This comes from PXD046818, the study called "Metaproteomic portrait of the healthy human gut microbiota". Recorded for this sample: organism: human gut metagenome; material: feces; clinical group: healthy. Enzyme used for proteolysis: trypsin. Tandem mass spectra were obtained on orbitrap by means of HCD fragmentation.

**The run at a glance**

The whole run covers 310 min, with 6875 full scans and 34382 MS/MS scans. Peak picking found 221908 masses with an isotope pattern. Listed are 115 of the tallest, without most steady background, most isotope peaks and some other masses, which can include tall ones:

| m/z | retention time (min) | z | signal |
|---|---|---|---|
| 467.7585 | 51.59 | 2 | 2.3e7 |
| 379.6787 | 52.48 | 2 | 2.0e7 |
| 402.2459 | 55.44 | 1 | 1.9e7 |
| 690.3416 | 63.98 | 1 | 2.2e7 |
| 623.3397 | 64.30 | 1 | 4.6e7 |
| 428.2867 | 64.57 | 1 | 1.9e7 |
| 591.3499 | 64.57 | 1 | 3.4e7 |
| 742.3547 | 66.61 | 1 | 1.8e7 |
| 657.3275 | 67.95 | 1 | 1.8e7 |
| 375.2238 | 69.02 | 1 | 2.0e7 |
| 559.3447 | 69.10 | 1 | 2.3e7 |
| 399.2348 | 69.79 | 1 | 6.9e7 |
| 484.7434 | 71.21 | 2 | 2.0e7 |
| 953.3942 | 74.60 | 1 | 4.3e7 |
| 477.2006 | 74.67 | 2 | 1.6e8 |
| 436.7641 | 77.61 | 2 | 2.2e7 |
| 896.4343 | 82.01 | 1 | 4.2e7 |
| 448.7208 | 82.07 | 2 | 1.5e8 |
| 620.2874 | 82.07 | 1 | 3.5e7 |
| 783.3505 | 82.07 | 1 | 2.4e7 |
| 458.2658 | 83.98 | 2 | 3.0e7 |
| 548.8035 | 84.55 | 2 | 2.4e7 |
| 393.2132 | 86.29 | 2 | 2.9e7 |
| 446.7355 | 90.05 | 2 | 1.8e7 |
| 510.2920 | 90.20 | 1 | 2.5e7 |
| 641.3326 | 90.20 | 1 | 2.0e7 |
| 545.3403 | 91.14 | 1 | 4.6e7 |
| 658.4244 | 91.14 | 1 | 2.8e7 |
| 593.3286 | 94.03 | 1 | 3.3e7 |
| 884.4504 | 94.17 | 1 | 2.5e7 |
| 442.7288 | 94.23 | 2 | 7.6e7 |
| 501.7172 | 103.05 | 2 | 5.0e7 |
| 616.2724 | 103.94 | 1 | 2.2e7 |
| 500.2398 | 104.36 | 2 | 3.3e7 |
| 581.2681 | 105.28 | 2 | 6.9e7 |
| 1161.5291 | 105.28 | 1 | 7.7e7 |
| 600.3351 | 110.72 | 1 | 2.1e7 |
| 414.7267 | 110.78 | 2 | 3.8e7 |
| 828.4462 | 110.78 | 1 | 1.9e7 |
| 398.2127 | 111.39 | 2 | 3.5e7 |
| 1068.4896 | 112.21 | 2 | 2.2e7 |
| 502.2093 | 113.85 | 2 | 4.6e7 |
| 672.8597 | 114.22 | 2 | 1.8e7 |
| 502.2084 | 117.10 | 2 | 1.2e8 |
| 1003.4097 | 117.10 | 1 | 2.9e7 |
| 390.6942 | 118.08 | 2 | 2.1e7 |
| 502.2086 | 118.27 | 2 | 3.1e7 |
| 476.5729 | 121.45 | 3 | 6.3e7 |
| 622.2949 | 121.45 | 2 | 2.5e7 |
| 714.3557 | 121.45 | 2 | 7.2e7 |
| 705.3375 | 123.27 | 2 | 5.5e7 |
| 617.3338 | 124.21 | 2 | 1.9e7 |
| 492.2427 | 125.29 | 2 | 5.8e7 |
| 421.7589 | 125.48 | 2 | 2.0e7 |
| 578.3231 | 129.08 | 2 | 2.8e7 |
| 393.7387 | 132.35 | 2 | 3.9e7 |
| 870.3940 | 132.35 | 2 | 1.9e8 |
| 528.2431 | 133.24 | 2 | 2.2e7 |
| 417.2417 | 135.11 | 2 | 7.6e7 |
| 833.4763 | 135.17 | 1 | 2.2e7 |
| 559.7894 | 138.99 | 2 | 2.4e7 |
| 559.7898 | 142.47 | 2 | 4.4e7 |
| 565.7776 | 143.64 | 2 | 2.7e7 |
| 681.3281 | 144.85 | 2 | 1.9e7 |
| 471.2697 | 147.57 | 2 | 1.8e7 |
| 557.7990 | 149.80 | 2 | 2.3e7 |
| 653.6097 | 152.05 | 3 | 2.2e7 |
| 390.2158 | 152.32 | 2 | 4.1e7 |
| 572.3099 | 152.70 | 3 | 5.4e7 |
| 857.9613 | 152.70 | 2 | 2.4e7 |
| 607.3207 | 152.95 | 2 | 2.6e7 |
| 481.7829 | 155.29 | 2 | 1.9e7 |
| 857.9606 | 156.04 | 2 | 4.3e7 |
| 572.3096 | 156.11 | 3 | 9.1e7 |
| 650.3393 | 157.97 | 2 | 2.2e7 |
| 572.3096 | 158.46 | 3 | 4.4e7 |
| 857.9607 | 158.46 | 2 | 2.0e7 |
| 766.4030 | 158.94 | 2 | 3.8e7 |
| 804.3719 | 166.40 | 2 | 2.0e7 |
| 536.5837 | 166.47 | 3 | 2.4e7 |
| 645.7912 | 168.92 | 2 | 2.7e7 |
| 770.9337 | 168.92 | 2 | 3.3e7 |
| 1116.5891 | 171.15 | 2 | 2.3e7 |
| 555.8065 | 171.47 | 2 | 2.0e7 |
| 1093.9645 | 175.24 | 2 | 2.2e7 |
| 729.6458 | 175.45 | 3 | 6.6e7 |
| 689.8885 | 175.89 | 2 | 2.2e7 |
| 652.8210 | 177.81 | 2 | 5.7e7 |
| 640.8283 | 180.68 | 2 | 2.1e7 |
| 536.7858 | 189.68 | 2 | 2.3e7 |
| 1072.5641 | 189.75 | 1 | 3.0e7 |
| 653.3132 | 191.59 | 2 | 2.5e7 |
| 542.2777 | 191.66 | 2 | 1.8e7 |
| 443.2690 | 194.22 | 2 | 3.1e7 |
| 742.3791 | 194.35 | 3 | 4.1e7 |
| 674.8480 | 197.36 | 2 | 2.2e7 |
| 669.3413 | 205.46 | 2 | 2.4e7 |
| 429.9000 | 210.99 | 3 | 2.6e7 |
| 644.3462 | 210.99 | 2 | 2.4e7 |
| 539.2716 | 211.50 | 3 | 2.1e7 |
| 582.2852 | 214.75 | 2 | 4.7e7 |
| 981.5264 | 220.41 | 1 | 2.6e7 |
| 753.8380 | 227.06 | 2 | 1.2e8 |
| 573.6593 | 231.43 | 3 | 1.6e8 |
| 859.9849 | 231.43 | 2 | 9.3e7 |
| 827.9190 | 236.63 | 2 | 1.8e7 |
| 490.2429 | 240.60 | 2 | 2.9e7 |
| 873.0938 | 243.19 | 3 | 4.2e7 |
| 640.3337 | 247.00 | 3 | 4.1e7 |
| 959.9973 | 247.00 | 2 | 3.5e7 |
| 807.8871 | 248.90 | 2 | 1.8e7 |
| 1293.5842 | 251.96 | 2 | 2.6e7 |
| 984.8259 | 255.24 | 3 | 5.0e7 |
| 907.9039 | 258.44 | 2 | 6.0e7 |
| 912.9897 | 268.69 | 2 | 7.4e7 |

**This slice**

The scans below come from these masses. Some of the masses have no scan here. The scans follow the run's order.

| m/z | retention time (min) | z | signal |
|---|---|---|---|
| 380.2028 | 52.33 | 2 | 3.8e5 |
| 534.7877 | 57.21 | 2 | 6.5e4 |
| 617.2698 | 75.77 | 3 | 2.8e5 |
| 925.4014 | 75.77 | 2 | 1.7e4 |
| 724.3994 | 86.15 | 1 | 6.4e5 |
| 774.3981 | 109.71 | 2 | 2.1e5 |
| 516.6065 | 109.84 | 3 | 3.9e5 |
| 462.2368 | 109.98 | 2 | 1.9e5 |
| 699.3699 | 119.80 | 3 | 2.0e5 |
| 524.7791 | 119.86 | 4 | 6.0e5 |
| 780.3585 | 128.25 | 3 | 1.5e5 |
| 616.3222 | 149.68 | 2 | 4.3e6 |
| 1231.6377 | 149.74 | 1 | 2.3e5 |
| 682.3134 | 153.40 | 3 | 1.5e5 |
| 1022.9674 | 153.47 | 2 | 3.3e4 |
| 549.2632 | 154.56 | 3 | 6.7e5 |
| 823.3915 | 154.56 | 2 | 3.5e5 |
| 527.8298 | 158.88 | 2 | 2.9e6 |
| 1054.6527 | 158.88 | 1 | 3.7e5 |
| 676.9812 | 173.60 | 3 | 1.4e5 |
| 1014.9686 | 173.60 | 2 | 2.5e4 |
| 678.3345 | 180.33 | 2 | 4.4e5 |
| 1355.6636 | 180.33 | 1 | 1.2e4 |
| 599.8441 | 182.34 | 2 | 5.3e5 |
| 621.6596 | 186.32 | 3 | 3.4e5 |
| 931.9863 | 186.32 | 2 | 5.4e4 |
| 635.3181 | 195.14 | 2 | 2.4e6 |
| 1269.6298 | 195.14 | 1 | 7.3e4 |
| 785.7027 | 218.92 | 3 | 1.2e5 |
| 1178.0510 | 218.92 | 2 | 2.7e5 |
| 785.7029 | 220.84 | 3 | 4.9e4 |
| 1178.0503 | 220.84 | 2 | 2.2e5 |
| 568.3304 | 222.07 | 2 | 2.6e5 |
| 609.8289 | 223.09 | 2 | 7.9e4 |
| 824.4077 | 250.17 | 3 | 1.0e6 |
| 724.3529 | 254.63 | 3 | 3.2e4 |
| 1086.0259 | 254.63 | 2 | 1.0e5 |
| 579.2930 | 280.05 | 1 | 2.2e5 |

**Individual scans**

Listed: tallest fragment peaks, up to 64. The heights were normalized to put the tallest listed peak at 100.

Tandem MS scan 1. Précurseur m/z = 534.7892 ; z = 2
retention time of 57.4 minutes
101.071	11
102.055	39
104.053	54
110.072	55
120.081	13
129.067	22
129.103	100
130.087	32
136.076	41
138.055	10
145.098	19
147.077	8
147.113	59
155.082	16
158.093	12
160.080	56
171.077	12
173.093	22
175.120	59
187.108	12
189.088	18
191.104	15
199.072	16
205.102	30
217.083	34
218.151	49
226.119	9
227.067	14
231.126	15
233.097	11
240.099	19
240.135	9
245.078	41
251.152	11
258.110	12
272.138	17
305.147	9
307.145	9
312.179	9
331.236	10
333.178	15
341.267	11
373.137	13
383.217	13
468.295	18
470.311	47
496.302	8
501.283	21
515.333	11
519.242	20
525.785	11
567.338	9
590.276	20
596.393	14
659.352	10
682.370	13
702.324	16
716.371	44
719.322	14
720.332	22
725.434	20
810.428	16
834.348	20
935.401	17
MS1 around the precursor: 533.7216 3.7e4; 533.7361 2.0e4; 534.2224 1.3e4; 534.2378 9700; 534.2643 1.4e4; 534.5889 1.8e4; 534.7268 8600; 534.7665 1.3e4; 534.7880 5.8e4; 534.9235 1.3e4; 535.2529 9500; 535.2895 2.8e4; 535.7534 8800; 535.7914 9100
Peptide call: EDVEKHLAK
Estimated probability: 99%
Explained peaks: 102.055 (a1) | 110.072 (Imm-H) | 129.103 (y1-H2O) | 130.087 (y1-NH3) | 147.113 (y1) | 217.083 (a2) | 218.151 (y2) | 227.067 (b2-H2O) | 245.078 (b2) | 331.236 (y3) | 468.295 (y4) | 525.785 (precursor-H2O++) | 596.393 (y5) | 720.332 (b6-H2O) | 725.434 (y6)
Probably co-isolated: MTDEAGEDAK [z=2] - 233.097 (b2) | 333.178 (y3) | 519.242 (y5) | 719.322 (y7) | 834.348 (y8) | 935.401 (y9)

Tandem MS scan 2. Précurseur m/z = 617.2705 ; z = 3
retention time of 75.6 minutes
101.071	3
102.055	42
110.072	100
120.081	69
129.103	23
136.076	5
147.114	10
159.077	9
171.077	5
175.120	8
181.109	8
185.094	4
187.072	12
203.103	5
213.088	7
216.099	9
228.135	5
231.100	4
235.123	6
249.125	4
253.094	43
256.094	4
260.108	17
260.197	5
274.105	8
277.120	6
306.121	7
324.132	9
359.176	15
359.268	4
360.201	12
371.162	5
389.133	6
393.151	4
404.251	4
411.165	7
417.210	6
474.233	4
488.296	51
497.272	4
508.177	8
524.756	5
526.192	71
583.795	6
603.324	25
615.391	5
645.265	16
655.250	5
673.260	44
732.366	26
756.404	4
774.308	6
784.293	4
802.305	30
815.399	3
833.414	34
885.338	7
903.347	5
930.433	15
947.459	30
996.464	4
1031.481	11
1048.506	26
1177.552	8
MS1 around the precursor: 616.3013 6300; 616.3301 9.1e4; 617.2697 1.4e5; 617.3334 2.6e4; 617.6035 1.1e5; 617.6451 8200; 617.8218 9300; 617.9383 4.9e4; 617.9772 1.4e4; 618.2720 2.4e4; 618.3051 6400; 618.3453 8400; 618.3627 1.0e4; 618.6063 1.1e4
Peptide call: HDASDFETNTEDKRQG
Estimated probability: 99%
Explained peaks: 101.071 (Imm-Q) | 102.055 (Imm-E) | 110.072 (Imm-H) | 120.081 (Imm-F) | 159.077 (int AS) | 187.072 (y2-NH3) | 203.103 (int ET-CO) | 213.088 (int ET-H2O) | 216.099 (int TN) | 231.100 (int ET) | 249.125 (int FE-CO) | 253.094 (b2) | 256.094 (int DAS-H2O) | 274.105 (int DAS) | 277.120 (int FE) | 306.121 (b3-H2O) | 324.132 (b3) | 360.201 (y3) | 389.133 (int DASD) | 393.151 (b4-H2O) | 411.165 (b4) | 417.210 (y7++) | 474.233 (y8++) | 488.296 (y4) | 508.177 (b5-H2O) | 524.756 (y9++) | 526.192 (b5) | 603.324 (y5) | 645.265 (a6) | 655.250 (b6-H2O) | 673.260 (b6) | 732.366 (y6) | 774.308 (a7) | 784.293 (b7-H2O) | 802.305 (b7) | 815.399 (y7-H2O) | 833.414 (y7) | 885.338 (b8-H2O) | 903.347 (b8) | 930.433 (y8-NH3) | 947.459 (y8) | 1031.481 (y9-NH3) | 1048.506 (y9) | 1177.552 (y10)

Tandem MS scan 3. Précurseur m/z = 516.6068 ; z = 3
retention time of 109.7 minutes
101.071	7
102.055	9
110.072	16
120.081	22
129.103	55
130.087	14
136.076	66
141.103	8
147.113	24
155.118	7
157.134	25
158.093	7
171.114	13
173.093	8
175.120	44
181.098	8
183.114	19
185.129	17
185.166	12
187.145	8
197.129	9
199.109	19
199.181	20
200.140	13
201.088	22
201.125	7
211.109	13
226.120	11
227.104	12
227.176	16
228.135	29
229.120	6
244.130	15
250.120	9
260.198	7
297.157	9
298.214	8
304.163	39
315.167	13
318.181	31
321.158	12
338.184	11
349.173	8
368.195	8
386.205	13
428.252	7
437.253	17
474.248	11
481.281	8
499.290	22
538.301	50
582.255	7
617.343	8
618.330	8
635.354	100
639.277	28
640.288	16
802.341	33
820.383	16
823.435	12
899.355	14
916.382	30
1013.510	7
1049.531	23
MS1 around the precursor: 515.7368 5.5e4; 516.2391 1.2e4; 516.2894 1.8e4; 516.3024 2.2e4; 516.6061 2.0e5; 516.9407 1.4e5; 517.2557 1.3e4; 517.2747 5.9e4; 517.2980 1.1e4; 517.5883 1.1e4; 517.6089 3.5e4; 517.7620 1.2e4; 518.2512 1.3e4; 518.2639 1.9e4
Peptide call: LADKAPESTPTVYR
Estimated probability: 99%
Explained peaks: 102.055 (Imm-E) | 136.076 (Imm-Y) | 157.134 (a2) | 158.093 (y1-NH3) | 171.114 (int TP-CO) | 175.120 (y1) | 181.098 (int TP-H2O) | 183.114 (int TV-H2O) | 185.129 (b2) | 199.109 (int TP) | 200.140 (int KA) | 201.125 (int TV) | 227.104 (int PE) | 244.130 (int DK) | 315.167 (int ADK) | 318.181 (y5++) | 321.158 (y2-NH3) | 338.184 (y2) | 386.205 (int ADKA) | 428.252 (b4) | 437.253 (y3) | 481.281 (b5-H2O) | 499.290 (b5) | 538.301 (y4) | 617.343 (y5-H2O) | 618.330 (y5-NH3) | 635.354 (y5) | 823.435 (y7) | 1049.531 (y9)

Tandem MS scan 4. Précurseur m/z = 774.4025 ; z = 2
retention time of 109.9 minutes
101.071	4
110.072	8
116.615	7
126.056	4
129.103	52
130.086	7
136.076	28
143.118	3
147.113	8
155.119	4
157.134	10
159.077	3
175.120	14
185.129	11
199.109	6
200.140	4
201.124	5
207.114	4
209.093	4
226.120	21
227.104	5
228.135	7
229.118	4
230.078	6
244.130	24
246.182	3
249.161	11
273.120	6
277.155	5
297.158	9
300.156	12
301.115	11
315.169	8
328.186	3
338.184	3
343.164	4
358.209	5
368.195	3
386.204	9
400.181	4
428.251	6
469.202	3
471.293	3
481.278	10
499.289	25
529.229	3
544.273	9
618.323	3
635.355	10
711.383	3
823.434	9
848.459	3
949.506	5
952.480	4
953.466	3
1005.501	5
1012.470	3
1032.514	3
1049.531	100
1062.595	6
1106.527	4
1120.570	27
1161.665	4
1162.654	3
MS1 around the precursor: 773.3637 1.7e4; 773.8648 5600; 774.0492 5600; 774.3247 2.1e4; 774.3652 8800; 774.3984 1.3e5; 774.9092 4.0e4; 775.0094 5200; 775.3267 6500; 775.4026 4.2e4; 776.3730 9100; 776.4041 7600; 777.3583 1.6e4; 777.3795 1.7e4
The same neutral mass as scan 3, at another charge and at about the same time. Recurring here: scan 3's b2, b4, b5, y1, y2, y5, y7 and y9.
Peptide call: LADKAPESTPTVYR
Estimated probability: 90%
Explained peaks: 136.076 (Imm-Y) | 157.134 (a2) | 175.120 (y1) | 185.129 (b2) | 199.109 (int TP) | 200.140 (int KA) | 201.124 (int TV) | 209.093 (int PE-H2O) | 227.104 (int PE) | 244.130 (int DK) | 300.156 (b3) | 315.169 (int ADK) | 338.184 (y2) | 386.204 (int ADKA) | 428.251 (b4) | 471.293 (a5) | 481.278 (b5-H2O) | 499.289 (b5) | 618.323 (y5-NH3) | 635.355 (y5) | 823.434 (y7) | 952.480 (y8) | 1032.514 (y9-NH3) | 1049.531 (y9) | 1120.570 (y10)

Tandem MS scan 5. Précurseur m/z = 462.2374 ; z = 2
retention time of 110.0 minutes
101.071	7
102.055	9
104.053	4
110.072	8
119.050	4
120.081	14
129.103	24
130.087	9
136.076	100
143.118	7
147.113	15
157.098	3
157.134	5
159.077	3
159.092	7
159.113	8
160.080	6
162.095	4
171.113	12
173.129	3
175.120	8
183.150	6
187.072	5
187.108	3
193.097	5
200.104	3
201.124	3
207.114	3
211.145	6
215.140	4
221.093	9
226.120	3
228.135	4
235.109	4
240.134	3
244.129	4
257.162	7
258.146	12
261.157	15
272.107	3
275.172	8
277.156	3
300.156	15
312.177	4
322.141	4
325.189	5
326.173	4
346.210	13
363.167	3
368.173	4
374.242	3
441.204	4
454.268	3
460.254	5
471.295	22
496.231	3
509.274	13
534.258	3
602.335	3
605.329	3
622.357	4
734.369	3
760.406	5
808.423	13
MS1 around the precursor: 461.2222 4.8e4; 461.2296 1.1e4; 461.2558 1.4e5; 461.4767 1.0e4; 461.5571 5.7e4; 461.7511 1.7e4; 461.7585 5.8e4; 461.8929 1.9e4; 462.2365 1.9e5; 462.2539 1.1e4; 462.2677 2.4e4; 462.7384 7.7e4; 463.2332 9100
Peptide call: YGTMPLNK
Estimated probability: 99%
Explained peaks: 104.053 (Imm-M) | 129.103 (y1-H2O) | 130.087 (y1-NH3) | 136.076 (Imm-Y) | 147.113 (y1) | 193.097 (a2) | 221.093 (b2) | 244.129 (y2-NH3) | 261.157 (y2) | 322.141 (b3) | 325.189 (int PLN) | 374.242 (y3) | 454.268 (y4-NH3) | 471.295 (y4) | 602.335 (y5) | 760.406 (y7)

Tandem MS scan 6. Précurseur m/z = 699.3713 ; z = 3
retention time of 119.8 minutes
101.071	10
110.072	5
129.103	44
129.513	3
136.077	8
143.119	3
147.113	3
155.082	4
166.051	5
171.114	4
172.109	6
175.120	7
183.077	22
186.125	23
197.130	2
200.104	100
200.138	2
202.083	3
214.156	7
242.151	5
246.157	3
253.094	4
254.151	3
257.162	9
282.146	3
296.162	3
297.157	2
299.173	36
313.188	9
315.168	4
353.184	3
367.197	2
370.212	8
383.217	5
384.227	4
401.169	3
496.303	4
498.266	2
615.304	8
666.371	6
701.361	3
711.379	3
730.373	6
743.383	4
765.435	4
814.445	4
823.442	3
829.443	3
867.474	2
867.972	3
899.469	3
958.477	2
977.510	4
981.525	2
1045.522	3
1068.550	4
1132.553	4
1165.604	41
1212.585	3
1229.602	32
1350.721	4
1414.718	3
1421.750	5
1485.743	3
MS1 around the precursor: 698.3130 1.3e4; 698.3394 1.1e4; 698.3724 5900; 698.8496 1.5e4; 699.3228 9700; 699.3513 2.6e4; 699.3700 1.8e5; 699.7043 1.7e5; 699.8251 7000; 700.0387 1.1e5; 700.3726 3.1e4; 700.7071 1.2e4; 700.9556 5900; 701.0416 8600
Peptide call: AQVAQIAGKPSSEVSM(+15.99)IHAR
Estimated probability: 99%
Explained peaks: 101.071 (Imm-Q) | 110.072 (Imm-H) | 143.119 (int VA-CO) | 171.114 (int VA) | 172.109 (a2) | 175.120 (y1) | 183.077 (b2-NH3) | 186.125 (int GK) | 200.104 (b2) | 214.156 (int QI-CO) | 242.151 (int QI) | 246.157 (y2) | 257.162 (int AGK) | 282.146 (b3-NH3) | 299.173 (b3) | 313.188 (int AQI) | 353.184 (b4-NH3) | 370.212 (b4) | 383.217 (y3) | 384.227 (int AQIA) | 401.169 (int PSSE) | 496.303 (y4) | 498.266 (b5) | 615.304 (y11++) | 666.371 (y6-CH4SO) | 711.379 (y14-CH4SO++) | 730.373 (y6) | 743.383 (y14++) | 829.443 (y7) | 867.474 (y17-CH4SO++) | 867.972 (y17-CH4SO++ iso1) | 899.469 (y17++) | 958.477 (y8) | 1045.522 (y9) | 1068.550 (y10-CH4SO) | 1132.553 (y10) | 1165.604 (y11-CH4SO) | 1212.585 (y11-NH3) | 1229.602 (y11) | 1350.721 (y13-CH4SO) | 1414.718 (y13) | 1421.750 (y14-CH4SO) | 1485.743 (y14)

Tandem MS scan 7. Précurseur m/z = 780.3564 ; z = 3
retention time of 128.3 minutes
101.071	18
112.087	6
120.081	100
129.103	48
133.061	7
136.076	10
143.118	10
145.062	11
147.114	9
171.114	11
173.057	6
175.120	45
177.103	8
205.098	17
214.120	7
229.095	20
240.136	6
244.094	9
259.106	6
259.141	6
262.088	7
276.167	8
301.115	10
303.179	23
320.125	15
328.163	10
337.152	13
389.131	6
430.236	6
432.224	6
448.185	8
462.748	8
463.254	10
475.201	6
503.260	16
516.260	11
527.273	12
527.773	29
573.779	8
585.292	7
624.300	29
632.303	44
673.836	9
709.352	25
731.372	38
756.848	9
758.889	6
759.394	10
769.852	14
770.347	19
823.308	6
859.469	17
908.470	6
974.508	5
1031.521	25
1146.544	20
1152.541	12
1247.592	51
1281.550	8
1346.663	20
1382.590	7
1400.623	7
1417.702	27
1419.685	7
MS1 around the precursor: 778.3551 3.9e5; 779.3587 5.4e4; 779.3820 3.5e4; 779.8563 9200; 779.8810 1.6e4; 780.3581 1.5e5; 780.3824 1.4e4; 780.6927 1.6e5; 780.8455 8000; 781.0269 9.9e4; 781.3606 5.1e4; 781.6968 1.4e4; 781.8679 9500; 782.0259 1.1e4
Peptide call: FGDQM(+15.99)NNVAVTDGDKVEAEQR
Estimated probability: 99%
Explained peaks: 101.071 (Imm-Q) | 112.087 (Imm-R-NH3) | 120.081 (Imm-F) | 143.118 (int VA-CO) | 145.062 (int GD-CO) | 171.114 (int VA) | 173.057 (int GD) | 175.120 (y1) | 177.103 (a2) | 205.098 (b2) | 214.120 (int NV) | 229.095 (int NN) | 244.094 (int DQ) | 262.088 (int M(+15.99)N) | 301.115 (int GDQ) | 303.179 (y2) | 320.125 (b3) | 328.163 (int NNV) | 389.131 (int TDGD) | 430.236 (y7++) | 432.224 (y3) | 448.185 (b4) | 475.201 (int M(+15.99)NNV) | 503.260 (y4) | 516.260 (y9++) | 573.779 (y10++) | 624.300 (y11++) | 632.303 (y5) | 673.836 (y12++) | 709.352 (y13++) | 731.372 (y6) | 758.889 (y14++) | 759.394 (y14++ iso1) | 823.308 (b7) | 859.469 (y7) | 1031.521 (y9) | 1146.544 (y10) | 1247.592 (y11) | 1346.663 (y12) | 1417.702 (y13)

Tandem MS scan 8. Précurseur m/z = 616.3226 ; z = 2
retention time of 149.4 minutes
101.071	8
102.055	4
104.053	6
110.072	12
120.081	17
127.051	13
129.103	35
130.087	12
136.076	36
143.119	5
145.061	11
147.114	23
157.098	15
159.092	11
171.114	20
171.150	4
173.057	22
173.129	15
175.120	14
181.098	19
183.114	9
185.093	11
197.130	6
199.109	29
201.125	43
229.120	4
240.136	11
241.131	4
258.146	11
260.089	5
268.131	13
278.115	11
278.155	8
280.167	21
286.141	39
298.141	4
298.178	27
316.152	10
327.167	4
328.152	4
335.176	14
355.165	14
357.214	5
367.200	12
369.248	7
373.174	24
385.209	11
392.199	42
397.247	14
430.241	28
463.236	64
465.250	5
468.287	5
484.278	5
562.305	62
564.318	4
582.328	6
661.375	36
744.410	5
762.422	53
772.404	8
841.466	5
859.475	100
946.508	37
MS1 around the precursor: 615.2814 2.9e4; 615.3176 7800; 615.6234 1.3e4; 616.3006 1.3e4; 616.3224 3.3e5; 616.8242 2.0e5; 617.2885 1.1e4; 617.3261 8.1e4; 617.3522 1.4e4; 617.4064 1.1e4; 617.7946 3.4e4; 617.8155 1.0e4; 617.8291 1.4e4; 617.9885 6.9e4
Peptide call: GDISPTVVAGGMK
Estimated probability: 99%
Explained peaks: 104.053 (Imm-M) | 129.103 (y1-H2O) | 130.087 (y1-NH3) | 143.119 (int VA-CO) | 145.061 (a2) | 147.114 (y1) | 157.098 (int SP-CO) | 171.114 (int VA) | 173.057 (b2) | 173.129 (int IS-CO) | 181.098 (int PT-H2O) | 183.114 (int IS-H2O) | 185.093 (int SP) | 199.109 (int PT) | 201.125 (int IS) | 229.120 (int DI) | 258.146 (a3) | 268.131 (b3-H2O) | 278.155 (y2) | 280.167 (int ISP-H2O) | 286.141 (b3) | 298.141 (int DIS-H2O) | 298.178 (int ISP) | 316.152 (int DIS) | 335.176 (y3) | 355.165 (b4-H2O) | 373.174 (b4) | 385.209 (int SPTV) | 392.199 (y4) | 397.247 (int PTVV) | 430.241 (y9++) | 463.236 (y5) | 468.287 (int PTVVA) | 562.305 (y6) | 661.375 (y7) | 744.410 (y8-H2O) | 762.422 (y8) | 841.466 (y9-H2O) | 859.475 (y9) | 946.508 (y10)

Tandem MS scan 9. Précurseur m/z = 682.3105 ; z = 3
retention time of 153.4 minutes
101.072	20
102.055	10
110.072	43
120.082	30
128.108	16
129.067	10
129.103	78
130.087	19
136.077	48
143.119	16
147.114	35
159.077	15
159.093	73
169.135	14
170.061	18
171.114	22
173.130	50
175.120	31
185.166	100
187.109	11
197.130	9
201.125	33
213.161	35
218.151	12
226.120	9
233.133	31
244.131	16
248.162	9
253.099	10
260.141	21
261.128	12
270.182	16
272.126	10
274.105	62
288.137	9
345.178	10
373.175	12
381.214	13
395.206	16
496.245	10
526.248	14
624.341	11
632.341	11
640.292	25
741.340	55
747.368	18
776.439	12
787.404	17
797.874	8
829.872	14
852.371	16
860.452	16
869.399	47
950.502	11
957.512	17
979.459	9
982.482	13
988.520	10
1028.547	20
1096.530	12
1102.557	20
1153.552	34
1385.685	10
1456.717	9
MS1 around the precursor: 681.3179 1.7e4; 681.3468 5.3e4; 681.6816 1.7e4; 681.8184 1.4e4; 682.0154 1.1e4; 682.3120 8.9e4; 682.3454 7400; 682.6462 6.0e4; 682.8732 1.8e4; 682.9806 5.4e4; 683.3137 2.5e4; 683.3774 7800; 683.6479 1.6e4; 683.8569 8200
Peptide call: VTWM(+15.99)DDKGNIQTNMGYR
Estimated probability: 99%
Explained peaks: 101.072 (Imm-Q) | 136.077 (Imm-Y) | 159.093 (Imm-W) | 173.130 (a2) | 175.120 (y1) | 201.125 (b2) | 395.206 (y3) | 526.248 (y4) | 640.292 (y5) | 741.340 (y6) | 797.874 (y14-CH4SO++) | 829.872 (y14++) | 852.371 (y7-NH3) | 869.399 (y7) | 982.482 (y8) | 1096.530 (y9) | 1153.552 (y10)
Probably co-isolated: M(+15.99)LNQLDNLTER [z=2] - 261.128 (b2) | 632.341 (y5) | 747.368 (y6) | 860.452 (y7) | 1102.557 (y9)

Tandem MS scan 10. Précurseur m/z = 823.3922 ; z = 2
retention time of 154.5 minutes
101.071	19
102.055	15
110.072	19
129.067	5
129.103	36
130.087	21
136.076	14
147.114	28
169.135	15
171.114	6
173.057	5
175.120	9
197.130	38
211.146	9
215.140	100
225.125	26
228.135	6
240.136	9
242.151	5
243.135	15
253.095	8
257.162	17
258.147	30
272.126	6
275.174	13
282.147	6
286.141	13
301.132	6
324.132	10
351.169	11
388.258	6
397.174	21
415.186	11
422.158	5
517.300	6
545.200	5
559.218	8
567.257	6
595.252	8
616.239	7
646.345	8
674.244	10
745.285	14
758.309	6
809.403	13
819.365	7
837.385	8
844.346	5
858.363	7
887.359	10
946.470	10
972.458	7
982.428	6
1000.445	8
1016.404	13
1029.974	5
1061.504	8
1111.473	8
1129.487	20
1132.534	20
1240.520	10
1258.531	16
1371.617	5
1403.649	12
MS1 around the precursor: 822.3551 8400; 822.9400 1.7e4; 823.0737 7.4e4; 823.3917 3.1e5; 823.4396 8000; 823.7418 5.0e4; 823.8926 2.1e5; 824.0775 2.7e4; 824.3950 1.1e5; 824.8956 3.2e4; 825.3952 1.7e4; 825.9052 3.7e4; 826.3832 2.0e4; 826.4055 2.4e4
Peptide call: ELGDVADHYEELQK
Estimated probability: 99%
Explained peaks: 101.071 (Imm-Q) | 102.055 (a1) | 110.072 (Imm-H) | 129.103 (y1-H2O) | 130.087 (y1-NH3) | 136.076 (Imm-Y) | 147.114 (y1) | 171.114 (int LG) | 173.057 (int GD) | 215.140 (a2) | 225.125 (b2-H2O) | 242.151 (int LQ) | 243.135 (b2) | 253.095 (int DH) | 257.162 (y2-H2O) | 258.147 (y2-NH3) | 272.126 (int GDV) | 275.174 (y2) | 282.147 (b3-H2O) | 286.141 (int LGD) | 301.132 (int HY) | 324.132 (int ADH) | 388.258 (y3) | 397.174 (b4-H2O) | 415.186 (b4) | 422.158 (int YEE) | 517.300 (y4) | 545.200 (int DHYE) | 559.218 (int HYEE) | 646.345 (y5) | 809.403 (y6) | 819.365 (b8-H2O) | 837.385 (b8) | 946.470 (y7) | 982.428 (b9-H2O) | 1000.445 (b9) | 1061.504 (y8) | 1111.473 (b10-H2O) | 1129.487 (b10) | 1132.534 (y9) | 1240.520 (b11-H2O) | 1258.531 (b11) | 1371.617 (b12) | 1403.649 (y12)

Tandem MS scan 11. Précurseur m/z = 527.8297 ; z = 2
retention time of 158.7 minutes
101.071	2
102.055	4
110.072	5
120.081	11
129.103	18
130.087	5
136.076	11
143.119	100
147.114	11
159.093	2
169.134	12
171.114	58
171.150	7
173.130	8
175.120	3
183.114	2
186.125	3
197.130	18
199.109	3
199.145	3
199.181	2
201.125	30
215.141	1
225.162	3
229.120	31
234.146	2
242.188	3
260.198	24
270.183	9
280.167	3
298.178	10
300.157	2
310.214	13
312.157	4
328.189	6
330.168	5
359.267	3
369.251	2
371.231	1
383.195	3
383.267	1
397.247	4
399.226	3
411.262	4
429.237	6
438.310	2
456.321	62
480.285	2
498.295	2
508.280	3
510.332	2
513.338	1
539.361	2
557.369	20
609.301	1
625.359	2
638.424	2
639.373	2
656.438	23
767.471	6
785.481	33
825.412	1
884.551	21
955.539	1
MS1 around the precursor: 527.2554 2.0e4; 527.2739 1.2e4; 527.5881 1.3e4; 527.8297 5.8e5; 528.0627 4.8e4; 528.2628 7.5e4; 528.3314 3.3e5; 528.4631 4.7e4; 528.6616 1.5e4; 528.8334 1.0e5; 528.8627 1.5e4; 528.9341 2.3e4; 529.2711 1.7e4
Peptide call: AVVEVTPVLK
Estimated probability: 99%
Explained peaks: 102.055 (Imm-E) | 129.103 (y1-H2O) | 130.087 (y1-NH3) | 143.119 (a2) | 147.114 (y1) | 169.134 (int PV-CO) | 171.114 (b2) | 171.150 (int VV-CO) | 173.130 (int VT-CO) | 183.114 (int VT-H2O) | 197.130 (int PV) | 199.109 (int TP) | 199.145 (int VV) | 201.125 (int VT) | 229.120 (int VE) | 242.188 (a3) | 260.198 (y2) | 270.183 (b3) | 280.167 (int VTP-H2O) | 298.178 (int VTP) | 310.214 (int PVL) | 312.157 (int EVT-H2O) | 328.189 (int VVE) | 330.168 (int EVT) | 359.267 (y3) | 371.231 (a4) | 397.247 (int VTPV) | 399.226 (b4) | 411.262 (int TPVL) | 429.237 (int VEVT) | 438.310 (y4-H2O) | 456.321 (y4) | 480.285 (b5-H2O) | 498.295 (b5) | 539.361 (y5-H2O) | 557.369 (y5) | 638.424 (y6-H2O) | 656.438 (y6) | 767.471 (y7-H2O) | 785.481 (y7) | 884.551 (y8)

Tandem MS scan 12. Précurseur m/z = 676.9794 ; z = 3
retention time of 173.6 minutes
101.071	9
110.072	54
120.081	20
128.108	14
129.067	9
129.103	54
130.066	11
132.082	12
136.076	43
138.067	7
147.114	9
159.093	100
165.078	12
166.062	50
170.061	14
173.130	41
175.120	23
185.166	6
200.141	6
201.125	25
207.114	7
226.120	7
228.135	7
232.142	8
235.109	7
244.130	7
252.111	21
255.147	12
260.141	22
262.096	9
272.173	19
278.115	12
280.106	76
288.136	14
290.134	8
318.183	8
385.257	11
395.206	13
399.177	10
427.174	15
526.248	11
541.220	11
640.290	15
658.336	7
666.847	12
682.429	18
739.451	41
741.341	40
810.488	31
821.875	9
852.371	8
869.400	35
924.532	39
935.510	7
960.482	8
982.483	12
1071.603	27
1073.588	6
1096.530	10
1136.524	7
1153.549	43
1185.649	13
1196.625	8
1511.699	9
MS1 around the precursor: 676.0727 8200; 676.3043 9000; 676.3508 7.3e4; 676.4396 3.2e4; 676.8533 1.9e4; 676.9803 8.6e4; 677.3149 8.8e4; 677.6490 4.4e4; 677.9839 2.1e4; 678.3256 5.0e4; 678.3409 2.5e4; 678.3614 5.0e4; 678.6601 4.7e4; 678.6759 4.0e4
Compared with scan 9, the neutral mass is about 15.99 Da lighter. The peaks in common include scan 9's y3, y4, y5, y6, y7, y8, y9 and y10. Shifted by that mass, divided by the ion's charge: that scan's y14++ to 821.875.
Peptide call: VTWMDDKGNIQTNMGYR
Estimated probability: 99%
Explained peaks: 101.071 (Imm-Q) | 136.076 (Imm-Y) | 159.093 (Imm-W) | 173.130 (a2) | 175.120 (y1) | 201.125 (b2) | 395.206 (y3) | 526.248 (y4) | 640.290 (y5) | 741.341 (y6) | 821.875 (y14++) | 852.371 (y7-NH3) | 869.400 (y7) | 982.483 (y8) | 1096.530 (y9) | 1136.524 (y10-NH3) | 1153.549 (y10) | 1511.699 (y13)

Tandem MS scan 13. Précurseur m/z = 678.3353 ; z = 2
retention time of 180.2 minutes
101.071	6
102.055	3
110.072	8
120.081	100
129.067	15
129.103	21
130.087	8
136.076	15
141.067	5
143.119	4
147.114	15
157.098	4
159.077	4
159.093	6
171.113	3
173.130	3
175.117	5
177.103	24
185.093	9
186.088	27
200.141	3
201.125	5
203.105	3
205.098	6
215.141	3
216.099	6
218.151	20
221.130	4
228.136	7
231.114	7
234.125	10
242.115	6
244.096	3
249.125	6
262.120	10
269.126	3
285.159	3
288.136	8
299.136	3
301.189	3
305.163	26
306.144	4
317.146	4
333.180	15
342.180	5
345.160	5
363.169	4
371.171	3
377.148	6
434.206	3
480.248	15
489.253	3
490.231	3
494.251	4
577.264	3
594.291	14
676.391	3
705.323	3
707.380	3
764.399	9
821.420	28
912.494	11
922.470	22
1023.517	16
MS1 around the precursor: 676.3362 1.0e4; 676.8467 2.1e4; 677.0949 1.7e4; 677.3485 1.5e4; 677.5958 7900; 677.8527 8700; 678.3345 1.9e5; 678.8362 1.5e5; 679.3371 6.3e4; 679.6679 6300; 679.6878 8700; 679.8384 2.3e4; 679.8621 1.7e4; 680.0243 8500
Peptide call: AGGFTTGGLNFDAK
Estimated probability: 99%
Explained peaks: 101.071 (a2) | 120.081 (Imm-F) | 129.067 (b2) | 129.103 (y1-H2O) | 130.087 (y1-NH3) | 141.067 (int TG-H2O) | 143.119 (int GL-CO) | 147.114 (y1) | 159.077 (int TG) | 171.113 (int GL) | 177.103 (int GF-CO) | 185.093 (int TT-H2O) | 186.088 (b3) | 200.141 (y2-H2O) | 201.125 (y2-NH3) | 203.105 (int TT) | 205.098 (int GF) | 216.099 (int TGG) | 218.151 (y2) | 221.130 (int FT-CO) | 228.136 (int LN) | 231.114 (int FT-H2O) | 234.125 (int NF-CO) | 249.125 (int FT) | 262.120 (int NF) | 285.159 (int GLN) | 317.146 (int TTGG) | 333.180 (y3) | 342.180 (int GGLN) | 363.169 (int GGFT) | 377.148 (int NFD) | 434.206 (b5) | 480.248 (y4) | 490.231 (int LNFD) | 577.264 (y5-NH3) | 594.291 (y5) | 707.380 (y6) | 764.399 (y7) | 821.420 (y8) | 922.470 (y9) | 1023.517 (y10)

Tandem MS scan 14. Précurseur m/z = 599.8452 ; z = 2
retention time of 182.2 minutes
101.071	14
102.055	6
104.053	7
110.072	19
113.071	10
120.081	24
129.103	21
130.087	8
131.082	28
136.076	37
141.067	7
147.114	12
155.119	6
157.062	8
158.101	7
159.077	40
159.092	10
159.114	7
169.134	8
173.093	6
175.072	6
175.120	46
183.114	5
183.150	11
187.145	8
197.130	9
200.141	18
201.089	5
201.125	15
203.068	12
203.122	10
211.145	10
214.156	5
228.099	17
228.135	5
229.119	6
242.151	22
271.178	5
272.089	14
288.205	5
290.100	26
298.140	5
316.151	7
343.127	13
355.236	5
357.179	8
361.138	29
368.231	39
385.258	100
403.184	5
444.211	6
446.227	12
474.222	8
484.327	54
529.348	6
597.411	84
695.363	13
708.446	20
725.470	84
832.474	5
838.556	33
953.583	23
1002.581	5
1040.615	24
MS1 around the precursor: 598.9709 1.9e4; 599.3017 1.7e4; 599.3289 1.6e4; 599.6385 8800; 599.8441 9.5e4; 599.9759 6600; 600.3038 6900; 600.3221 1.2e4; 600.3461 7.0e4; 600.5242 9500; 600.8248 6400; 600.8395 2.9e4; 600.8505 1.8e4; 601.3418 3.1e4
Peptide call: ASSDLQLVPIR
Estimated probability: 99%
Explained peaks: 101.071 (Imm-Q) | 131.082 (a2) | 141.067 (b2-H2O) | 157.062 (int SS-H2O) | 159.077 (b2) | 169.134 (int VP-CO) | 175.072 (int SS) | 175.120 (y1) | 183.150 (int PI-CO) | 197.130 (int VP) | 201.125 (int DL-CO) | 203.068 (int SD) | 211.145 (int PI) | 214.156 (int LQ-CO) | 228.099 (b3-H2O) | 229.119 (int DL) | 242.151 (int LQ) | 271.178 (y2-NH3) | 272.089 (int SSD-H2O) | 288.205 (y2) | 290.100 (int SSD) | 298.140 (int SDL-H2O) | 316.151 (int SDL) | 343.127 (b4-H2O) | 355.236 (int LQL) | 357.179 (int DLQ) | 361.138 (b4) | 368.231 (y3-NH3) | 385.258 (y3) | 403.184 (int SSDL) | 444.211 (int SDLQ) | 446.227 (a5) | 474.222 (b5) | 484.327 (y4) | 597.411 (y5) | 708.446 (y6-NH3) | 725.470 (y6) | 838.556 (y7) | 953.583 (y8) | 1040.615 (y9)

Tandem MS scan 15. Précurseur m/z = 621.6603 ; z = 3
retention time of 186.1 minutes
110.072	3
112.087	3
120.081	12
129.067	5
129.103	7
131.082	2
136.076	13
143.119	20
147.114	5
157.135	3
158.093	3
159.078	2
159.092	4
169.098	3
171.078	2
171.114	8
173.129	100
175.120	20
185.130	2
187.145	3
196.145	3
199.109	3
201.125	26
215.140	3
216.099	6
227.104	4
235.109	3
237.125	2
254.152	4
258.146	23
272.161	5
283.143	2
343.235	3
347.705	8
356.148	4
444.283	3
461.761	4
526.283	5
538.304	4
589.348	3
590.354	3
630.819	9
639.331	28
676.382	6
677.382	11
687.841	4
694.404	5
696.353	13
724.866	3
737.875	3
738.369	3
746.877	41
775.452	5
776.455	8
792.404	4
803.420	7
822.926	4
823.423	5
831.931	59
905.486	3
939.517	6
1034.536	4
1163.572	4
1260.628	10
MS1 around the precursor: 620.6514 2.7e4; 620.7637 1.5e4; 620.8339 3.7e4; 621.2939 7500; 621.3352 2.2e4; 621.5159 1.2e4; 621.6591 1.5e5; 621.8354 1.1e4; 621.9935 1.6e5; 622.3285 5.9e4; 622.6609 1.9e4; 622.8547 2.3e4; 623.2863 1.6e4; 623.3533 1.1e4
Peptide call: SLGITNPEEIDRYSLR
Estimated probability: 99%
Explained peaks: 112.087 (Imm-R-NH3) | 136.076 (Imm-Y) | 143.119 (int LG-CO) | 158.093 (y1-NH3) | 171.114 (int LG) | 173.129 (a2) | 175.120 (y1) | 187.145 (int IT-CO) | 199.109 (int PE-CO) | 201.125 (b2) | 215.140 (int IT) | 216.099 (int TN) | 227.104 (int PE) | 254.152 (int GIT-H2O) | 258.146 (b3) | 272.161 (int GIT) | 347.705 (y5++) | 356.148 (int PEE) | 461.761 (y7++) | 526.283 (y8++) | 538.304 (y4) | 630.819 (y10-NH3++) | 639.331 (y10++) | 677.382 (y5-NH3) | 687.841 (y11-NH3++) | 694.404 (y5) | 696.353 (y11++) | 737.875 (y12-H2O++) | 738.369 (y12-NH3++) | 746.877 (y12++) | 792.404 (y6-NH3) | 803.420 (y13++) | 822.926 (y14-H2O++) | 823.423 (y14-NH3++) | 831.931 (y14++) | 905.486 (y7-NH3) | 1034.536 (y8-NH3) | 1163.572 (y9-NH3) | 1260.628 (y10-NH3)

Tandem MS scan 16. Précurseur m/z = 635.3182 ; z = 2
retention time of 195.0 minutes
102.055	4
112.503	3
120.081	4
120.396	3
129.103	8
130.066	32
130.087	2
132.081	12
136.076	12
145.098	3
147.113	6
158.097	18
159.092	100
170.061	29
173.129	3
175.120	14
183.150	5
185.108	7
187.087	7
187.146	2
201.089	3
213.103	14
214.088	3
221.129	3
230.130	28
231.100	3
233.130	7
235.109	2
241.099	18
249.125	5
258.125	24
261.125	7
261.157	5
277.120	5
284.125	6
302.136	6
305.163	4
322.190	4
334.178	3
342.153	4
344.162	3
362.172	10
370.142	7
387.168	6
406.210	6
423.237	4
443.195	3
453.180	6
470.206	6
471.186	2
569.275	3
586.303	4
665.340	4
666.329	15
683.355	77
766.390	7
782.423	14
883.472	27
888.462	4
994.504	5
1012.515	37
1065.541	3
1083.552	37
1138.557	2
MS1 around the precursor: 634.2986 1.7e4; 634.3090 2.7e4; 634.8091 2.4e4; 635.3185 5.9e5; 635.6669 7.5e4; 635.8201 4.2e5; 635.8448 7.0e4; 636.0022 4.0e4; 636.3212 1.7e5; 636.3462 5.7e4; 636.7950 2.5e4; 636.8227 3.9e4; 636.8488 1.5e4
Peptide call: WAETVPYTFR
Estimated probability: 99%
Explained peaks: 102.055 (Imm-E) | 120.081 (Imm-F) | 136.076 (Imm-Y) | 159.092 (Imm-W) | 175.120 (y1) | 201.089 (int AE) | 221.129 (int TF-CO) | 230.130 (a2) | 231.100 (int ET) | 233.130 (int PY-CO) | 249.125 (int TF) | 258.125 (b2) | 261.125 (int PY) | 284.125 (int AET-H2O) | 302.136 (int AET) | 305.163 (y2-NH3) | 322.190 (y2) | 344.162 (int PYT-H2O) | 362.172 (int PYT) | 387.168 (b3) | 406.210 (y3-NH3) | 423.237 (y3) | 470.206 (b4-H2O) | 569.275 (b5-H2O) | 586.303 (y4) | 665.340 (y5-H2O) | 666.329 (b6-H2O) | 683.355 (y5) | 782.423 (y6) | 883.472 (y7) | 994.504 (y8-H2O) | 1012.515 (y8) | 1065.541 (y9-H2O) | 1083.552 (y9)

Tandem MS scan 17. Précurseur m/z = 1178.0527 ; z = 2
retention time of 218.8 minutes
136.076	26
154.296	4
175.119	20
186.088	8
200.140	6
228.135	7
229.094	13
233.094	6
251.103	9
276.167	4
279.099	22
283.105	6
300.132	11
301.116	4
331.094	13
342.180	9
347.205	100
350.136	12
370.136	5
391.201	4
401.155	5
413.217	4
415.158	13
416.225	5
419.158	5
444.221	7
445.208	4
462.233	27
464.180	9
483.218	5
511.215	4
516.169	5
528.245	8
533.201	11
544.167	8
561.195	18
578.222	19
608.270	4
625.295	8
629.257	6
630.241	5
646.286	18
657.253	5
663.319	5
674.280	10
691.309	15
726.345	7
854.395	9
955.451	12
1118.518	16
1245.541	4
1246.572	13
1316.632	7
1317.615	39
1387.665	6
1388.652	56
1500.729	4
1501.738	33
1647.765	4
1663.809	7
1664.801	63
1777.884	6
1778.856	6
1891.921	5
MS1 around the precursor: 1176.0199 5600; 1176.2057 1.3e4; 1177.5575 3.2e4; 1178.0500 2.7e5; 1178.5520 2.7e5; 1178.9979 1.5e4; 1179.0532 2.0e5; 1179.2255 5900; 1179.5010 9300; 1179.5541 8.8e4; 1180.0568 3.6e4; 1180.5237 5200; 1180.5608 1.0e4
Peptide call: YDANNIYLAAEYTQTYNATR
Estimated probability: 99%
Explained peaks: 136.076 (Imm-Y) | 175.119 (y1) | 186.088 (int AN) | 200.140 (int NI-CO) | 228.135 (int NI) | 229.094 (int NN) | 251.103 (a2) | 276.167 (y2) | 279.099 (b2) | 300.132 (int ANN) | 301.116 (int DAN) | 342.180 (int NNI) | 347.205 (y3) | 350.136 (b3) | 391.201 (int NIY) | 413.217 (int ANNI) | 415.158 (int DANN) | 444.221 (y4-NH3) | 464.180 (b4) | 561.195 (b5-NH3) | 578.222 (b5) | 674.280 (b6-NH3) | 691.309 (b6) | 1246.572 (y10) | 1317.615 (y11) | 1388.652 (y12) | 1501.738 (y13) | 1647.765 (y14-NH3) | 1664.801 (y14) | 1777.884 (y15) | 1891.921 (y16)

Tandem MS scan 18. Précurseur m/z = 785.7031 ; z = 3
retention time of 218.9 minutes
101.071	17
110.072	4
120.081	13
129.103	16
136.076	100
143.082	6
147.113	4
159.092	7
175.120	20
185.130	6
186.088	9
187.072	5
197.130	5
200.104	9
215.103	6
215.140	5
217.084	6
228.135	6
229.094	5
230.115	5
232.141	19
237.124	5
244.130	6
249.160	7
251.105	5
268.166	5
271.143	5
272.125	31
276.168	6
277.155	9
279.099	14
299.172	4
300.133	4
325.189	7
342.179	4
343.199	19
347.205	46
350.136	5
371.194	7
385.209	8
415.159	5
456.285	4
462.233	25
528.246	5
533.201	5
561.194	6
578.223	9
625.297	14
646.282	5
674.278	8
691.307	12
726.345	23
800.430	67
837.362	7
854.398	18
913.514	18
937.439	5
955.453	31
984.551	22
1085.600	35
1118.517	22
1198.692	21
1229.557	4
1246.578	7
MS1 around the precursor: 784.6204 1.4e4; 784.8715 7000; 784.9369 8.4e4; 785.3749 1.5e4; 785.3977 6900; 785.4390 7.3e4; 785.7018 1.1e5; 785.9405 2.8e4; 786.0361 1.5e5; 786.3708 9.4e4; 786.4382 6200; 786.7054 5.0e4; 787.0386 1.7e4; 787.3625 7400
The same neutral mass as scan 17, in a different charge state and at about the same time. The peaks in common include that scan's b2, b3, b5, b6, y1, y2, y3 and y10.
Peptide call: YDANNIYLAAEYTQTYNATR
Estimated probability: 90%
Explained peaks: 101.071 (Imm-Q) | 136.076 (Imm-Y) | 175.120 (y1) | 251.105 (a2) | 272.125 (int AAE) | 276.168 (y2) | 279.099 (b2) | 300.133 (int ANN) | 342.179 (int NNI) | 347.205 (y3) | 350.136 (b3) | 385.209 (int LAAE) | 415.159 (int DANN) | 561.194 (b5-NH3) | 578.223 (b5) | 674.278 (b6-NH3) | 691.307 (b6) | 937.439 (y8-NH3) | 1229.557 (y10-NH3) | 1246.578 (y10)

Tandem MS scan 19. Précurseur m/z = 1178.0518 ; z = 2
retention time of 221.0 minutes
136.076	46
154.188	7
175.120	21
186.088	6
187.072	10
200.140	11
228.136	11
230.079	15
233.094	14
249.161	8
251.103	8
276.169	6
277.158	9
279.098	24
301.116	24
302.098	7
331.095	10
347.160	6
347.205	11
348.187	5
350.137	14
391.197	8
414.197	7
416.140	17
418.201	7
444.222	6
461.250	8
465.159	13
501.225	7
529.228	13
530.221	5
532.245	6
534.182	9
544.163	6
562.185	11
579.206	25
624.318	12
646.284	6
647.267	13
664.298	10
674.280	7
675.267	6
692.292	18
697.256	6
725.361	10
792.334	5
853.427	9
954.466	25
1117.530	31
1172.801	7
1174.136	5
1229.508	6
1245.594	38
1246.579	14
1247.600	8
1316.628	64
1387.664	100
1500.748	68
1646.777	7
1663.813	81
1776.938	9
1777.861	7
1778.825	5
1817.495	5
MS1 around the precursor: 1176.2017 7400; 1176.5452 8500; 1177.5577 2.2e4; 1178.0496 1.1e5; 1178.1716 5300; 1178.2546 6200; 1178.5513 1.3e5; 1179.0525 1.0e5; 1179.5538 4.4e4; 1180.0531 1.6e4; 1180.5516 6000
Peptide call: YDANNIYLAAQYTQTYNATR at M+1
Estimated probability: 90%
Explained peaks: 136.076 (Imm-Y) | 175.120 (y1) | 186.088 (int AN) | 187.072 (int DA) | 200.140 (int NI-CO) | 228.136 (int NI) | 249.161 (int IY-CO) | 251.103 (a2) | 276.169 (y2) | 277.158 (int IY) | 279.098 (b2) | 301.116 (int DAN) | 347.205 (y3) | 350.137 (b3) | 391.197 (int NIY) | 444.222 (y4-NH3) | 461.250 (y4) | 624.318 (y5) | 674.280 (b6-NH3) | 725.361 (y6) | 853.427 (y7) | 954.466 (y8) | 1117.530 (y9) | 1245.594 (y10) | 1316.628 (y11) | 1387.664 (y12) | 1500.748 (y13) | 1646.777 (y14-NH3) | 1663.813 (y14)

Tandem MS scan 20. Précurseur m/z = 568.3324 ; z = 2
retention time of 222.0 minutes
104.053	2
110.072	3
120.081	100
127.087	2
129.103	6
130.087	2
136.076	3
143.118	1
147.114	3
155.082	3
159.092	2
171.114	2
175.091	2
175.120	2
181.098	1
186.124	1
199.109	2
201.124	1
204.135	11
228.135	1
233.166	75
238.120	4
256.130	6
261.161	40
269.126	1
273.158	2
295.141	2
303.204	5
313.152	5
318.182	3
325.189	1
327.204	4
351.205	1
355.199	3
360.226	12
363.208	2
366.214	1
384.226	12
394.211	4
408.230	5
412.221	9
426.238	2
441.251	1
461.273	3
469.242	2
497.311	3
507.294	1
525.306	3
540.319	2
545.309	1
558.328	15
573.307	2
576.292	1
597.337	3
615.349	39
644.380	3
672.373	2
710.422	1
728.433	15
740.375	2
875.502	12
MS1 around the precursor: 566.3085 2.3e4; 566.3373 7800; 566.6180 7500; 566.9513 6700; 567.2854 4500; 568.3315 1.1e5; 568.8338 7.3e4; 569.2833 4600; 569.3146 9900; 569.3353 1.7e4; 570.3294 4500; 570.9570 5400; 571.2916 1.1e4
Peptide call: FLFLGPTGVGK
Estimated probability: 99%
Explained peaks: 120.081 (Imm-F) | 127.087 (int GP-CO) | 129.103 (y1-H2O) | 130.087 (y1-NH3) | 143.118 (int LG-CO) | 147.114 (y1) | 155.082 (int GP) | 171.114 (int LG) | 181.098 (int PT-H2O) | 186.124 (y2-H2O) | 199.109 (int PT) | 204.135 (y2) | 233.166 (a2) | 238.120 (int GPT-H2O) | 256.130 (int GPT) | 261.161 (b2) | 303.204 (y3) | 313.152 (int GPTG) | 318.182 (int FLG) | 355.199 (int PTGV) | 360.226 (y4) | 408.230 (b3) | 412.221 (int PTGVG) | 461.273 (y5) | 540.319 (y6-H2O) | 558.328 (y6) | 597.337 (y7-H2O) | 615.349 (y7) | 710.422 (y8-H2O) | 728.433 (y8) | 875.502 (y9)

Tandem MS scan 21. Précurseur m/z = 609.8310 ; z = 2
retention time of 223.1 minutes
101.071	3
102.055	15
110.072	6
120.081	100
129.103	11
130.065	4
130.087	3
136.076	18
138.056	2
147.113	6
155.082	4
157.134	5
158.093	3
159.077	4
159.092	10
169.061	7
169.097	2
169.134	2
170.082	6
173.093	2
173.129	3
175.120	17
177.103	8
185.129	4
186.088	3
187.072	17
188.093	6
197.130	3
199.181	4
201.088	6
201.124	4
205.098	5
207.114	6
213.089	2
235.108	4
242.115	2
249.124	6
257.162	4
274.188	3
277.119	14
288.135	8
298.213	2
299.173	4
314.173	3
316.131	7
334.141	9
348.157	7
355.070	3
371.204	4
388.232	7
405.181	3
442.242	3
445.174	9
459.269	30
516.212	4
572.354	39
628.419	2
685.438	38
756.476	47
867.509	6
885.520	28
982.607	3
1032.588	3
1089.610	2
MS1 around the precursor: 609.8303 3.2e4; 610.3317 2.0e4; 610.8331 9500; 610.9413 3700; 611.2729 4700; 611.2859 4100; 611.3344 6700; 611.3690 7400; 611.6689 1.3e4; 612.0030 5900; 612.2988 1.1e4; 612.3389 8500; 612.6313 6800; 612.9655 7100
Peptide call: EGFEALIANVR
Estimated probability: 99%
Explained peaks: 102.055 (a1) | 120.081 (Imm-F) | 157.134 (int AL-CO) | 158.093 (y1-NH3) | 159.077 (a2) | 169.061 (b2-H2O) | 173.093 (int EA-CO) | 175.120 (y1) | 177.103 (int GF-CO) | 185.129 (int AL) | 186.088 (int AN) | 187.072 (b2) | 201.088 (int EA) | 205.098 (int GF) | 249.124 (int FE-CO) | 257.162 (y2-NH3) | 274.188 (y2) | 277.119 (int FE) | 298.213 (int ALI) | 299.173 (int IAN) | 314.173 (int EAL) | 316.131 (b3-H2O) | 334.141 (b3) | 348.157 (int FEA) | 371.204 (y3-NH3) | 388.232 (y3) | 405.181 (int GFEA) | 442.242 (y4-NH3) | 445.174 (b4-H2O) | 459.269 (y4) | 516.212 (b5-H2O) | 572.354 (y5) | 685.438 (y6) | 756.476 (y7) | 867.509 (y8-H2O) | 885.520 (y8) | 1032.588 (y9) | 1089.610 (y10)

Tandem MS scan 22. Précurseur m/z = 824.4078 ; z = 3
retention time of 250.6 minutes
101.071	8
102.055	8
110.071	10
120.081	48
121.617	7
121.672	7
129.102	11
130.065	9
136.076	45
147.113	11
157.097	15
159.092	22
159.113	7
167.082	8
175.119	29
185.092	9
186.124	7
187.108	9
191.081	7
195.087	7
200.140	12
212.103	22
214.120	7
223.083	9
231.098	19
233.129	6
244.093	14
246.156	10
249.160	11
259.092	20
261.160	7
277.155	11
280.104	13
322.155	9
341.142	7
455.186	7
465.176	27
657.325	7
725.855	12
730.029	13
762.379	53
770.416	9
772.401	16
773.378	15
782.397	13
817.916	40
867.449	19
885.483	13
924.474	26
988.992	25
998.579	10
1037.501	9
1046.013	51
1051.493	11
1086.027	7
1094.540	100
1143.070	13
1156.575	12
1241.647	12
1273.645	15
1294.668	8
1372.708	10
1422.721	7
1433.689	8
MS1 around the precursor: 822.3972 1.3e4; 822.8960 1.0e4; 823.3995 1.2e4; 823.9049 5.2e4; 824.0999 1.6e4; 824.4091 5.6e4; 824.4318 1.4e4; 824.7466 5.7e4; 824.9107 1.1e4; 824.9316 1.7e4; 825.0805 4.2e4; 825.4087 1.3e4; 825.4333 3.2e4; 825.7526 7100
Peptide call: VSPPNENVAIYNPFRPWWER
Estimated probability: 90%
Explained peaks: 102.055 (Imm-E) | 120.081 (Imm-F) | 136.076 (Imm-Y) | 157.097 (int SP-CO) | 159.092 (Imm-W) | 159.113 (a2) | 167.082 (int SP-H2O) | 175.119 (y1) | 185.092 (int SP) | 186.124 (int NV-CO) | 187.108 (b2) | 212.103 (int PN) | 214.120 (int NV) | 244.093 (int NE) | 249.160 (int IY-CO) | 277.155 (int IY) | 455.186 (int PNEN) | 725.855 (y10++) | 730.029 (y17+++) | 762.379 (y18+++) | 773.378 (y5) | 782.397 (y11++) | 817.916 (y12++) | 867.449 (y13++) | 924.474 (y14++) | 988.992 (y15++) | 1037.501 (y16-NH3++) | 1046.013 (y16++) | 1086.027 (y17-NH3++) | 1094.540 (y17++) | 1143.070 (y18++) | 1156.575 (y8-NH3)

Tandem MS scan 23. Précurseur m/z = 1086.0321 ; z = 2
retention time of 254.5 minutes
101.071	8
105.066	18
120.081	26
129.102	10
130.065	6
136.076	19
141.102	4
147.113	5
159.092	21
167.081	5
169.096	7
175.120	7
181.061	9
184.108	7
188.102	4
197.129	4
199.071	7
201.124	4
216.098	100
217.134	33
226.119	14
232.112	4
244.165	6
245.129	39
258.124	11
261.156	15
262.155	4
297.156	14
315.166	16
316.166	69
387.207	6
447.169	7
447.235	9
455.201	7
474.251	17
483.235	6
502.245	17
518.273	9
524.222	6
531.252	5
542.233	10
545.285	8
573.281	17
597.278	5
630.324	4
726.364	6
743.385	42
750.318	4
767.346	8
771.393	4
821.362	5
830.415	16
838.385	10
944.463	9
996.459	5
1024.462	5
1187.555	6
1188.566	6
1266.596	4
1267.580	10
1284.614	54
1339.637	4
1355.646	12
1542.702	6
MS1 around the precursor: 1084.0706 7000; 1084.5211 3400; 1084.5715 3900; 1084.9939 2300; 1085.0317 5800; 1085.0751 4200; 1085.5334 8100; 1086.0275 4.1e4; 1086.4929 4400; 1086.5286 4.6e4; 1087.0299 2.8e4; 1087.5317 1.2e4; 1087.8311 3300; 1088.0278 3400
Peptide call: SQVPFAWAPGWNSPQAWNK
Estimated probability: 99%
Explained peaks: 101.071 (Imm-Q) | 120.081 (Imm-F) | 129.102 (y1-H2O) | 141.102 (int AP-CO) | 147.113 (y1) | 159.092 (Imm-W) | 169.096 (int AP) | 188.102 (a2) | 197.129 (int VP) | 199.071 (b2-NH3) | 216.098 (b2) | 217.134 (int PF-CO) | 226.119 (int PQ) | 245.129 (int PF) | 258.124 (int AW) | 261.156 (y2) | 297.156 (b3-H2O) | 315.166 (b3) | 316.166 (int PFA) | 447.235 (y3) | 455.201 (int PGWN) | 483.235 (int PQAW) | 502.245 (int PFAW) | 518.273 (y4) | 542.233 (int PGWNS) | 573.281 (int PFAWA) | 597.278 (int PQAWN) | 630.324 (b6) | 726.364 (y6-NH3) | 743.385 (y6) | 830.415 (y7) | 944.463 (y8) | 1187.555 (y10) | 1188.566 (y10 iso1) | 1266.596 (y11-H2O) | 1267.580 (y11-NH3) | 1284.614 (y11) | 1355.646 (y12)

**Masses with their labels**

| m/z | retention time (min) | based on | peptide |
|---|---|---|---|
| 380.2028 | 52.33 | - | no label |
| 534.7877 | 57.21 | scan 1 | EDVEKHLAK |
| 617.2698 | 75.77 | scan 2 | HDASDFETNTEDKRQG |
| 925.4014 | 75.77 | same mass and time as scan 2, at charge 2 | HDASDFETNTEDKRQG |
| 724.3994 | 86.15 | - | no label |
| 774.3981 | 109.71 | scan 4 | LADKAPESTPTVYR |
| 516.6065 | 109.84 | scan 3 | LADKAPESTPTVYR |
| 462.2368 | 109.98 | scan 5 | YGTMPLNK |
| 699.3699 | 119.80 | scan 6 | AQVAQIAGKPSSEVSM(+15.99)IHAR |
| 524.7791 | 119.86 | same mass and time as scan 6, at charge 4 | AQVAQIAGKPSSEVSM(+15.99)IHAR |
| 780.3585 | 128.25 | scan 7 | FGDQM(+15.99)NNVAVTDGDKVEAEQR |
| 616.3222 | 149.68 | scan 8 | GDISPTVVAGGMK |
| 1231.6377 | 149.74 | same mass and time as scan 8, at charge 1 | GDISPTVVAGGMK |
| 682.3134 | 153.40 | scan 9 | VTWM(+15.99)DDKGNIQTNMGYR |
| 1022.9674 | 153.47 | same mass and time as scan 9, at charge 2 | VTWM(+15.99)DDKGNIQTNMGYR |
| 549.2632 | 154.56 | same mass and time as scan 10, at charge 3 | ELGDVADHYEELQK |
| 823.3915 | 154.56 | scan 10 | ELGDVADHYEELQK |
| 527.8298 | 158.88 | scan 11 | AVVEVTPVLK |
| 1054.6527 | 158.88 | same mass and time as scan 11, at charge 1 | AVVEVTPVLK |
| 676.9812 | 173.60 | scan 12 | VTWMDDKGNIQTNMGYR |
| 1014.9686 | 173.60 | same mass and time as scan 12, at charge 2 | VTWMDDKGNIQTNMGYR |
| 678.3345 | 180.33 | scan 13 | AGGFTTGGLNFDAK |
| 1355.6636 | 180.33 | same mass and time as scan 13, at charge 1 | AGGFTTGGLNFDAK |
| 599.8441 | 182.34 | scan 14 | ASSDLQLVPIR |
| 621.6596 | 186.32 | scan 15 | SLGITNPEEIDRYSLR |
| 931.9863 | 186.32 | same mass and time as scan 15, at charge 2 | SLGITNPEEIDRYSLR |
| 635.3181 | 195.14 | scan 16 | WAETVPYTFR |
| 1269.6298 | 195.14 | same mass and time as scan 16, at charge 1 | WAETVPYTFR |
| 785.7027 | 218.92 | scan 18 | YDANNIYLAAEYTQTYNATR |
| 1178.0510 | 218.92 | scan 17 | YDANNIYLAAEYTQTYNATR |
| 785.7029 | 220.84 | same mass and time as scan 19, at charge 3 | YDANNIYLAAQYTQTYNATR at M+1 |
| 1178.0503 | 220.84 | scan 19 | YDANNIYLAAQYTQTYNATR at M+1 |
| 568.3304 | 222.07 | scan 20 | FLFLGPTGVGK |
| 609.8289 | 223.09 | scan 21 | EGFEALIANVR |
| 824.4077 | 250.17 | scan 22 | VSPPNENVAIYNPFRPWWER |
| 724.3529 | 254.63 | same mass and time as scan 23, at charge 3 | SQVPFAWAPGWNSPQAWNK |
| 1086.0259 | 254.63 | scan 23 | SQVPFAWAPGWNSPQAWNK |
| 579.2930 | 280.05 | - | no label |